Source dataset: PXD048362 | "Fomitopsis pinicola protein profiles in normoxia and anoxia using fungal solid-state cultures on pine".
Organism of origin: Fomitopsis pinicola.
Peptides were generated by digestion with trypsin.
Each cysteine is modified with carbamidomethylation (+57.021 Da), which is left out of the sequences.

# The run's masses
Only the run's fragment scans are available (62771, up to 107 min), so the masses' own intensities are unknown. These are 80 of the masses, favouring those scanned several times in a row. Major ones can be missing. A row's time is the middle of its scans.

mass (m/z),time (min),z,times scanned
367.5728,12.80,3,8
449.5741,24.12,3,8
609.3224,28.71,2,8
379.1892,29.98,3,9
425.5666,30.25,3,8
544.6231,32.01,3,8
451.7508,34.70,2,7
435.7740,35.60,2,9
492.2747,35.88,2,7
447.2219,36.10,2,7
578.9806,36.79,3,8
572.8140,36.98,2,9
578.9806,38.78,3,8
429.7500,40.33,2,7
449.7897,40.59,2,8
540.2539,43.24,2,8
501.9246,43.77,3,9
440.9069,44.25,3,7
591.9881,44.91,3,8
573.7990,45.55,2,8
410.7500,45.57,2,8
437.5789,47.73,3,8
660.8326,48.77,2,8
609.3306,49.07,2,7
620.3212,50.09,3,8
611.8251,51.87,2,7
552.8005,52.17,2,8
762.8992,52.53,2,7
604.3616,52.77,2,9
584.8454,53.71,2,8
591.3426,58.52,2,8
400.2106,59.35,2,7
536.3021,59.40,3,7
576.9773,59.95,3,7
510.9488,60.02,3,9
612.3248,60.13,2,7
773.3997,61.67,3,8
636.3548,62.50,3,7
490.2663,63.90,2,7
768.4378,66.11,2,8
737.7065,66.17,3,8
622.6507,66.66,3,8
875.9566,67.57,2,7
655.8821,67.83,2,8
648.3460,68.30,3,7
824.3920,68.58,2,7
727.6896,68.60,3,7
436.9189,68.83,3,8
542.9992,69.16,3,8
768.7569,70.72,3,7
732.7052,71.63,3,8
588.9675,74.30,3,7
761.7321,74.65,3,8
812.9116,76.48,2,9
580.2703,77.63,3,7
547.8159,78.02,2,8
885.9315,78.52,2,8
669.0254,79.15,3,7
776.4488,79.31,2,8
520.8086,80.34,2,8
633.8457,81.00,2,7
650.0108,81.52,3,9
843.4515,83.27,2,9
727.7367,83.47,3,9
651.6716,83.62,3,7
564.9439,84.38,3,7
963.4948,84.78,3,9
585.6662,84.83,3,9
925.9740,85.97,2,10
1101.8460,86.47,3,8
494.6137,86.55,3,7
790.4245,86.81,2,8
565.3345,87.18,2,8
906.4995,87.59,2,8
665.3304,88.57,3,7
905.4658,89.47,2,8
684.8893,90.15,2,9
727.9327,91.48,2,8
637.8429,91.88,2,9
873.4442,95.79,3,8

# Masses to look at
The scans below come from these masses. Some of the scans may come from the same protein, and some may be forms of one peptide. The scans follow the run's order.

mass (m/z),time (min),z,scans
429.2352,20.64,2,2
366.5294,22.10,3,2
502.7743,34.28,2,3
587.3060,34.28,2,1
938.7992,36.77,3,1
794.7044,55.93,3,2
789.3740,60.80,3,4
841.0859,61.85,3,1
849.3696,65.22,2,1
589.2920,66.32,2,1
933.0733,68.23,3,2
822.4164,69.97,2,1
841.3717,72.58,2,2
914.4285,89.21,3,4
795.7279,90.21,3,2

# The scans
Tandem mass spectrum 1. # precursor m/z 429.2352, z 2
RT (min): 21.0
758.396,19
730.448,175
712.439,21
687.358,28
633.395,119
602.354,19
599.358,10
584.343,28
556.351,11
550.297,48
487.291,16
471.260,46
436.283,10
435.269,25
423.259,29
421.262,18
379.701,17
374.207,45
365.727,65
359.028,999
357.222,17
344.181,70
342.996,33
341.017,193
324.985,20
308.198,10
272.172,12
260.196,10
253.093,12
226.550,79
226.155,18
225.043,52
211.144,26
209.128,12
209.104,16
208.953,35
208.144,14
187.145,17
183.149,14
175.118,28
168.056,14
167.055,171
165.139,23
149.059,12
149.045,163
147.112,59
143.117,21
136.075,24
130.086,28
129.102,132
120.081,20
Peak annotations: immonium F at 120.081; a2 at 143.117; y1 at 175.118; y5++ at 344.181; y6++ at 379.701; y3 at 435.269; y4 at 550.297; y5 at 687.358; y6 at 758.396
Peptide matches:
  VAHDFLR | 0.90
From: Glucose-methanol-choline oxidoreductase N-terminal domain-containing protein (FOMPIDRAFT_1030775, S8FNA5, Fomitopsis schrenkii)

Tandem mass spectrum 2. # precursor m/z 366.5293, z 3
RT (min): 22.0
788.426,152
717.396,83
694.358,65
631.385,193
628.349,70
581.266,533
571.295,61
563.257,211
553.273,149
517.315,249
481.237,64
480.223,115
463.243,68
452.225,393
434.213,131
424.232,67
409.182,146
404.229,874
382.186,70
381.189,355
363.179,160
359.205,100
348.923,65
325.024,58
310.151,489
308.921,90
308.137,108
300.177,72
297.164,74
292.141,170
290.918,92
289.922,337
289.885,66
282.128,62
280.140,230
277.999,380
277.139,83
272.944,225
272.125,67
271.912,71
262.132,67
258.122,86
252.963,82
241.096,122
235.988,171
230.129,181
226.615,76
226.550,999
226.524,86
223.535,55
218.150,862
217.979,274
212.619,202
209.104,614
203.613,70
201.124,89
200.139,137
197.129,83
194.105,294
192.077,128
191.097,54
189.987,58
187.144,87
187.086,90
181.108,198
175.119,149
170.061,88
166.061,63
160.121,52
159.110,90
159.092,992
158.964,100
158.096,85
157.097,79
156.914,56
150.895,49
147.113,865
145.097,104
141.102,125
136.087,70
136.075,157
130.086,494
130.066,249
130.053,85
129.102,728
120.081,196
Peak annotations: y1-H2O at 129.102; y1-NH3 at 130.086; a2 at 145.097; y1 at 147.113; immonium W at 159.092; internal AH-CO at 181.108; b4++ at 191.097; y3-NH3++ at 194.105; y2-H2O at 200.139; y2-NH3 at 201.124; internal AH at 209.104; y2 at 218.150; b5++ at 226.615; internal WA-CO at 230.129; internal WA at 258.122; internal AAE at 272.125; internal AHA at 280.140; b6-H2O++ at 282.128; b3-H2O at 292.141; b3 at 310.151; y6++ at 359.205; b4-H2O at 363.179; b4 at 381.189; y3 at 404.229; internal HAAE at 409.182; a5 at 424.232; b5-H2O at 434.213; b5 at 452.225; y8++ at 463.243; y4 at 517.315; a6 at 553.273; b6-H2O at 563.257; b6 at 581.266; y5-H2O at 628.349; b7 at 694.358; y6 at 717.396; y7 at 788.426
Peptide matches:
  TAHAAEIWAK | 0.99
From: Glucose-methanol-choline oxidoreductase N-terminal domain-containing protein (FOMPIDRAFT_1030775, S8FNA5, Fomitopsis schrenkii)

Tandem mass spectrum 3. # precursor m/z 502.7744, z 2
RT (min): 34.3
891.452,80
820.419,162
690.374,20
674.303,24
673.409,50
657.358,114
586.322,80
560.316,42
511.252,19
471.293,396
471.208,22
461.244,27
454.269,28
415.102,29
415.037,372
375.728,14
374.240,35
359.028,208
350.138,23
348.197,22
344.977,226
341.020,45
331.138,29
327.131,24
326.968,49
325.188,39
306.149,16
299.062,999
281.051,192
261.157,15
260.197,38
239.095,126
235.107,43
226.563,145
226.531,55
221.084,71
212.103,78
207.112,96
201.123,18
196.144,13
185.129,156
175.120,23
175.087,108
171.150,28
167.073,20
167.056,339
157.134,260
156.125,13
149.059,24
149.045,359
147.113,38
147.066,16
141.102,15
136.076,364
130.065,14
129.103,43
Peak annotations: y1-H2O at 129.103; immonium Y at 136.076; y1 at 147.113; a2 at 157.134; b2 at 185.129; y2 at 260.197; internal PNL at 325.188; internal DPN at 327.131; internal YAD at 350.138; y3 at 374.240; y4-NH3 at 454.269; y4 at 471.293; y5 at 586.322; y6 at 657.358; y7 at 820.419; y8 at 891.452
Peptide matches:
  LAYADPNLK | 0.99
From: Glucose-methanol-choline oxidoreductase N-terminal domain-containing protein (FOMPIDRAFT_1030775, S8FNA5, Fomitopsis schrenkii)

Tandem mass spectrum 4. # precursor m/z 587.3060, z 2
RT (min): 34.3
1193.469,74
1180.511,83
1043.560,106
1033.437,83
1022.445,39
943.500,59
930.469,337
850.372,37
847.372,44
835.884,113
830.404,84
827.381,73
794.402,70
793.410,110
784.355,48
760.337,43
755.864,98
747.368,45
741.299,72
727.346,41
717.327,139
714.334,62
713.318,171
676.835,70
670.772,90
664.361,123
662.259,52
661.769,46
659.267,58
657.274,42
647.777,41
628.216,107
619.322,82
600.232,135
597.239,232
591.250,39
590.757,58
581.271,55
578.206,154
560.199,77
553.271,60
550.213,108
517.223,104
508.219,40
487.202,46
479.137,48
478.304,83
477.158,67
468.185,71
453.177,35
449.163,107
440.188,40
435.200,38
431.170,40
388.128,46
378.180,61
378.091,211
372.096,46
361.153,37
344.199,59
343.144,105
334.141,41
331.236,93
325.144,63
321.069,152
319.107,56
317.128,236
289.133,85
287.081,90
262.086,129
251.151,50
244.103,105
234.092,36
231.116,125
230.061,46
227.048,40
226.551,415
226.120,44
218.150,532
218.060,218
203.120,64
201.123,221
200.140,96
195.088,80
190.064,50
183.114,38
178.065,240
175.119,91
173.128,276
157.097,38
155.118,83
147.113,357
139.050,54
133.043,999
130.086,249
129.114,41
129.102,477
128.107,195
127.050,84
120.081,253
Peak annotations: immonium R at 129.114; y1 at 175.119; a2 at 203.120; b2 at 231.116; b3 at 344.199; y7 at 717.327; y8 at 830.404; y9 at 943.500
Peptide matches:
  VMLIEGGANNR | 0.45
From: Glucose-methanol-choline oxidoreductase N-terminal domain-containing protein (FOMPIDRAFT_1030775, S8FNA5, Fomitopsis schrenkii), if the peptide is right

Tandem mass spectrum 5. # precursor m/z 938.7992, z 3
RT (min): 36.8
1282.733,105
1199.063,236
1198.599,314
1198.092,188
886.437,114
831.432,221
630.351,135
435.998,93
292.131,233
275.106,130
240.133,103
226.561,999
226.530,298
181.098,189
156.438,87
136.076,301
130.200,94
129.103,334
Peak annotations: y1-H2O at 129.103; immonium Y at 136.076; b2-NH3 at 275.106; b2 at 292.131; y6 at 630.351; y8 at 831.432; y23++ at 1198.092; y23++ isotope at 1198.599; y13 at 1282.733
Peptide matches:
  YQKPVNNDTHGYDGPIAISNGGQIQK | 0.60
From: Glucose-methanol-choline oxidoreductase N-terminal domain-containing protein (FOMPIDRAFT_1030775, S8FNA5, Fomitopsis schrenkii), if the peptide is right

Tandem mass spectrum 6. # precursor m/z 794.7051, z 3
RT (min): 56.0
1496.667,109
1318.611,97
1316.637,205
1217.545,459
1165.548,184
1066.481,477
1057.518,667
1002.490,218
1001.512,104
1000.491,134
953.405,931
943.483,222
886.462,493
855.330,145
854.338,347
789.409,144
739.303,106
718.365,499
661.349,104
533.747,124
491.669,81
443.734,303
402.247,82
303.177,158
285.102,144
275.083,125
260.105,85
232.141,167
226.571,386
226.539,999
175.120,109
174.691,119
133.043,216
Peak annotations: immonium C(cam) at 133.043; y1 at 175.120; y2 at 232.141; internal VC at 260.105; internal CGG at 275.083; b2 at 285.102; y3 at 303.177; y4 at 402.247; y9++ at 443.734; b9++ at 533.747; y6 at 661.349; y7 at 718.365; b6 at 739.303; y8 at 789.409; b7 at 854.338; y9 at 886.462; y10 at 943.483; b8 at 953.405; y11 at 1000.491; b9-CH4SO at 1002.490; y12 at 1057.518; b9 at 1066.481; b10 at 1165.548; y13 at 1217.545; y14 at 1316.637; b12-CH4SO at 1318.611; b14 at 1496.667
Peptide matches:
  M(+15.99)HPEEVDVIVCGGGPAGCVVAGR | 0.99
From: Glucose-methanol-choline oxidoreductase N-terminal domain-containing protein (FOMPIDRAFT_1030775, S8FNA5, Fomitopsis schrenkii)

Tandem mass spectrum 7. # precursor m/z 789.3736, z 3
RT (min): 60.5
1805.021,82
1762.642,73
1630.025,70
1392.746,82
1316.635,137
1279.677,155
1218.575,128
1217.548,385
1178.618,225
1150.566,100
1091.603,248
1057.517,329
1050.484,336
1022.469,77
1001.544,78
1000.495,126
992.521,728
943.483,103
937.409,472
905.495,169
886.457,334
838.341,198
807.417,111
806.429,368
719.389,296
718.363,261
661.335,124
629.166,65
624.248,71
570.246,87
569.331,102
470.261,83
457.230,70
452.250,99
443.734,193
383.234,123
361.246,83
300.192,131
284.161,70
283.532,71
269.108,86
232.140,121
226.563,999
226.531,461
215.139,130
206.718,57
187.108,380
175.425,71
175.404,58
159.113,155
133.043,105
Compared with scan 6, the neutral mass is about 15.99 Da lighter. Shared peaks include scan 6's y7, y9, y9++, y10, y11, y12, y13 and y14. Shifted by that mass: scan 6's b2 to 269.108, b7 to 838.341, b8 to 937.409, b9 to 1050.484.
Peak annotations: immonium C(cam) at 133.043; y2 at 232.140; b2 at 269.108; y9++ at 443.734; b5 at 624.248; y6 at 661.335; y7 at 718.363; b7 at 838.341; y9 at 886.457; b8 at 937.409; y10 at 943.483; y11 at 1000.495; b9 at 1050.484; y12 at 1057.517; y13 at 1217.548; y14 at 1316.635
Peptide matches:
  MHPEEVDVIVCGGGPAGCVVAGR | 0.99
From: Glucose-methanol-choline oxidoreductase N-terminal domain-containing protein (FOMPIDRAFT_1030775, S8FNA5, Fomitopsis schrenkii)

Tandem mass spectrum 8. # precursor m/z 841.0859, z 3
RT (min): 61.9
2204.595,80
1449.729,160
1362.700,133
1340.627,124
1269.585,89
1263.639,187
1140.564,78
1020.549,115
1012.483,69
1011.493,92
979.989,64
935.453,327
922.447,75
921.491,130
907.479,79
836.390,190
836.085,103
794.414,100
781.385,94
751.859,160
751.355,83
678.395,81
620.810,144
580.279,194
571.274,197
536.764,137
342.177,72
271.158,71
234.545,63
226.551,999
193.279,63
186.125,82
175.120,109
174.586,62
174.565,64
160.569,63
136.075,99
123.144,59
Peak annotations: immonium Y at 136.075; y1 at 175.120; b10++ at 536.764; b11-H2O++ at 571.274; b11++ at 580.279; b12-H2O++ at 620.810; y5 at 678.395; b14++ at 751.355; b8 at 836.390; y7 at 921.491; b17++ at 922.447; b9 at 935.453; y8 at 1020.549; y10 at 1263.639; y11 at 1362.700; y12 at 1449.729
Peptide matches:
  RSDAATAYVHSVQDVQDNLYLR | 0.90
From: Glucose-methanol-choline oxidoreductase N-terminal domain-containing protein (FOMPIDRAFT_1030775, S8FNA5, Fomitopsis schrenkii)
Probable co-eluting peptide: NVQAEEMVEFSSGVR (2+, m/z 841.40): b3 at 342.177; y7 at 781.385; y9 at 1011.493; y11 at 1269.585

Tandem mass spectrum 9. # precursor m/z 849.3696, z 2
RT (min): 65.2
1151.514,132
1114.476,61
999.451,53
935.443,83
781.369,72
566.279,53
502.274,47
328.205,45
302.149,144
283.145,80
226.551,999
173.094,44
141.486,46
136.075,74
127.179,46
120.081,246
Peak annotations: immonium F at 120.081; immonium Y at 136.075; b2 at 173.094; b3-H2O at 302.149; y4 at 566.279; y6 at 781.369; y8-CH4SO at 935.443; y8 at 999.451; y9 at 1114.476
Peptide matches:
  ATFYTDSMQSPFM(+15.99)R | 0.90
From: Glucose-methanol-choline oxidoreductase N-terminal domain-containing protein (FOMPIDRAFT_1030775, S8FNA5, Fomitopsis schrenkii)

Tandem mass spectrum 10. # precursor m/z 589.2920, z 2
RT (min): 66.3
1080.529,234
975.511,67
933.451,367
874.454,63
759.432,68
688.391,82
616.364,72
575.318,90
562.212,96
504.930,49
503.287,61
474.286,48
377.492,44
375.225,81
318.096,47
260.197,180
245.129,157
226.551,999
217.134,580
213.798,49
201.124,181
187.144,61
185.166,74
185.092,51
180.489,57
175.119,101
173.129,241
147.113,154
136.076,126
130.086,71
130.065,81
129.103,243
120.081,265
Peak annotations: immonium F at 120.081; y1-H2O at 129.103; y1-NH3 at 130.086; y1 at 147.113; a2 at 217.134; b2 at 245.129; y2 at 260.197; internal SDD at 318.096; y3 at 375.225; y4 at 503.287; b5 at 562.212; y5 at 616.364; y8 at 933.451; y9 at 1080.529
Peptide matches:
  PFSDDIQDLK | 0.99
From: Glucose-methanol-choline oxidoreductase N-terminal domain-containing protein (FOMPIDRAFT_1030775, S8FNA5, Fomitopsis schrenkii)

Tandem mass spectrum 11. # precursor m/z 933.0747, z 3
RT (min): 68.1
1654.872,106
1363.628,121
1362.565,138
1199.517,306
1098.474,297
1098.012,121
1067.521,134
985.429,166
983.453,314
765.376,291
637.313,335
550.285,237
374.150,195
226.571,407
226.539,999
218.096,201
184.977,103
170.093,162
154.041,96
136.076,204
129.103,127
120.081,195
Peak annotations: immonium F at 120.081; immonium Y at 136.076; a2 at 218.096; b3 at 374.150; y4 at 550.285; y5 at 637.313; y6 at 765.376; y8 at 983.453; y19++ at 1098.012; y9 at 1098.474; y10 at 1199.517; y11 at 1362.565
Peptide matches:
  NMQNDGVNDKATFYTDSMQSPFMR | 0.90
From: Glucose-methanol-choline oxidoreductase N-terminal domain-containing protein (FOMPIDRAFT_1030775, S8FNA5, Fomitopsis schrenkii)

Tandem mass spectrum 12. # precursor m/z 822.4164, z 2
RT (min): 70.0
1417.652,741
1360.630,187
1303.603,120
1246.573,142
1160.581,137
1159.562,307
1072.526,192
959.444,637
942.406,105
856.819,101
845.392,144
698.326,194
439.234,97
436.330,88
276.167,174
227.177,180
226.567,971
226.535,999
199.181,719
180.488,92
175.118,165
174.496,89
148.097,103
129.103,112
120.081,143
Peak annotations: immonium F at 120.081; y1 at 175.118; a2 at 199.181; b2 at 227.177; y2 at 276.167; y3 at 439.234; y5 at 698.326; y6 at 845.392; y7-NH3 at 942.406; y7 at 959.444; y8 at 1072.526; y9 at 1159.562; y10 at 1246.573; y11 at 1303.603; y12 at 1360.630; y13 at 1417.652
Peptide matches:
  ILGGGSSINFQMYTR | 0.99
From: Glucose-methanol-choline oxidoreductase N-terminal domain-containing protein (FOMPIDRAFT_1030775, S8FNA5, Fomitopsis schrenkii)

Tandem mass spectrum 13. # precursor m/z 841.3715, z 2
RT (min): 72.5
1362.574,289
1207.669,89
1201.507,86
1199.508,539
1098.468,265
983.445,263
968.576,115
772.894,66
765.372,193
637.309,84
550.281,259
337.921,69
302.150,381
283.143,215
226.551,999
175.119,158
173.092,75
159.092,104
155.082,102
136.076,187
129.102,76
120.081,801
Against scan 9, this peptide measures about 16.00 Da lighter. Recurring here: scan 9's b2. Shifted by that mass: that scan's y4 to 550.281, y6 to 765.372, y8 to 983.445, y9 to 1098.468.
Peak annotations: immonium F at 120.081; immonium Y at 136.076; b2-H2O at 155.082; b2 at 173.092; y1 at 175.119; b3-H2O at 302.150; y4 at 550.281; y5 at 637.309; y6 at 765.372; y8 at 983.445; y9 at 1098.468; y10 at 1199.508; y11 at 1362.574
Peptide matches:
  ATFYTDSMQSPFMR | 0.99
From: Glucose-methanol-choline oxidoreductase N-terminal domain-containing protein (FOMPIDRAFT_1030775, S8FNA5, Fomitopsis schrenkii)

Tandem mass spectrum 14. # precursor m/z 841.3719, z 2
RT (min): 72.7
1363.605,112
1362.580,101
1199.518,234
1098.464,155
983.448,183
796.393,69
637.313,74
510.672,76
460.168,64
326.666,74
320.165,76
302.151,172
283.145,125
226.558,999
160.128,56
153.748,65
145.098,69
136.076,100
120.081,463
The same precursor as scan 13 and at about the same time. The peaks in common include that scan's y5, y8, y9, y10 and y11.
Peak annotations: immonium F at 120.081; immonium Y at 136.076; a2 at 145.098; b3-H2O at 302.151; b3 at 320.165; y5 at 637.313; y8 at 983.448; y9 at 1098.464; y10 at 1199.518; y11 at 1362.580
Peptide matches:
  ATFYTDSMQSPFMR | 0.90
From: Glucose-methanol-choline oxidoreductase N-terminal domain-containing protein (FOMPIDRAFT_1030775, S8FNA5, Fomitopsis schrenkii)

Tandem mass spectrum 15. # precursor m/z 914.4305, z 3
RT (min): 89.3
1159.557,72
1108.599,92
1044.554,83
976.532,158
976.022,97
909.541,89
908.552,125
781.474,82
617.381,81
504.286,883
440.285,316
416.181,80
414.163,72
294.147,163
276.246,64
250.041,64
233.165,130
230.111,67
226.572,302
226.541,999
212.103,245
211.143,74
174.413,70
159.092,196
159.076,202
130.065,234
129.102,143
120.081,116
Peak annotations: immonium F at 120.081; y1-H2O at 129.102; b2 at 159.076; immonium W at 159.092; b3-H2O at 212.103; b3 at 230.111; y2 at 294.147; b5-H2O at 414.163; internal TAQD at 416.181; y4-CH4SO at 440.285; y4 at 504.286; y5 at 617.381; y8-CH4SO at 909.541
Peptide matches:
  ASASDWDDFKTEGWTAQDLLPLM(+15.99)K | 0.30
  ASASDWDDFKTEGWTAQDLIPLM(+15.99)K | 0.30
Leucine and isoleucine cannot be told apart here.
From: Glucose-methanol-choline oxidoreductase N-terminal domain-containing protein (FOMPIDRAFT_1030775, S8FNA5, Fomitopsis schrenkii), if the peptide is right

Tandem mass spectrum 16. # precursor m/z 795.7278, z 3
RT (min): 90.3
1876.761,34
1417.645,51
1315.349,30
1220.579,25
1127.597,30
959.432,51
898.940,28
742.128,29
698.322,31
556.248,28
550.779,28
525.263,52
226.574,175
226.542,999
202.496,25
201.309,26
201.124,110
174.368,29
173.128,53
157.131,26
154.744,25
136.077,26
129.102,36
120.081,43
Compared with scan 12, the neutral mass is about 741.34 Da heavier. Shared peaks include scan 12's y5, y7 and y13.
Peak annotations: immonium F at 120.081; immonium Y at 136.077; a2 at 173.128; b2 at 201.124; y5 at 698.322; y7 at 959.432; y13 at 1417.645
Peptide matches:
  SIVPCANILGGGSSINFQMYTR | 0.60
From: Glucose-methanol-choline oxidoreductase N-terminal domain-containing protein (FOMPIDRAFT_1030775, S8FNA5, Fomitopsis schrenkii), if the peptide is right

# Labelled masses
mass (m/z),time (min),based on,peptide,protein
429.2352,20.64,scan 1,VAHDFLR,Glucose-methanol-choline oxidoreductase N-terminal domain-containing protein (S8FNA5)
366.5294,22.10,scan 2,TAHAAEIWAK,Glucose-methanol-choline oxidoreductase N-terminal domain-containing protein (S8FNA5)
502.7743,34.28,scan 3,LAYADPNLK,Glucose-methanol-choline oxidoreductase N-terminal domain-containing protein (S8FNA5)
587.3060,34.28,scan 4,VMLIEGGANNR (only a guess),"Glucose-methanol-choline oxidoreductase N-terminal domain-containing protein (S8FNA5), if the peptide is right"
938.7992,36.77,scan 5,YQKPVNNDTHGYDGPIAISNGGQIQK (uncertain),"Glucose-methanol-choline oxidoreductase N-terminal domain-containing protein (S8FNA5), if the peptide is right"
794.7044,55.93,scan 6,M(+15.99)HPEEVDVIVCGGGPAGCVVAGR,Glucose-methanol-choline oxidoreductase N-terminal domain-containing protein (S8FNA5)
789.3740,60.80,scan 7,MHPEEVDVIVCGGGPAGCVVAGR,Glucose-methanol-choline oxidoreductase N-terminal domain-containing protein (S8FNA5)
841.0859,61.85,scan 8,RSDAATAYVHSVQDVQDNLYLR,Glucose-methanol-choline oxidoreductase N-terminal domain-containing protein (S8FNA5)
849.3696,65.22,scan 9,ATFYTDSMQSPFM(+15.99)R,Glucose-methanol-choline oxidoreductase N-terminal domain-containing protein (S8FNA5)
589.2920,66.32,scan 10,PFSDDIQDLK,Glucose-methanol-choline oxidoreductase N-terminal domain-containing protein (S8FNA5)
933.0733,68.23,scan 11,NMQNDGVNDKATFYTDSMQSPFMR,Glucose-methanol-choline oxidoreductase N-terminal domain-containing protein (S8FNA5)
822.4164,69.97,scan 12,ILGGGSSINFQMYTR,Glucose-methanol-choline oxidoreductase N-terminal domain-containing protein (S8FNA5)
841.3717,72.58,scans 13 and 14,ATFYTDSMQSPFMR,Glucose-methanol-choline oxidoreductase N-terminal domain-containing protein (S8FNA5)
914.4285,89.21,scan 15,ASASDWDDFKTEGWTAQDLLPLM(+15.99)K (only a guess),"Glucose-methanol-choline oxidoreductase N-terminal domain-containing protein (S8FNA5), if the peptide is right"
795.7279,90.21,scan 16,SIVPCANILGGGSSINFQMYTR (uncertain),"Glucose-methanol-choline oxidoreductase N-terminal domain-containing protein (S8FNA5), if the peptide is right"

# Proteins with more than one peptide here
- Scans 1, 2, 3, 6, 7, 8, 9, 10, 11, 12, 13 and 14: 9 peptides of Glucose-methanol-choline oxidoreductase N-terminal domain-containing protein (FOMPIDRAFT_1030775, S8FNA5, Fomitopsis schrenkii). These scans cover residues 1-32, 57-80, 91-105, 160-166, 174-193 and 202-223 of its 649 residues. Scans 4, 5, 15 and 16 may belong here too.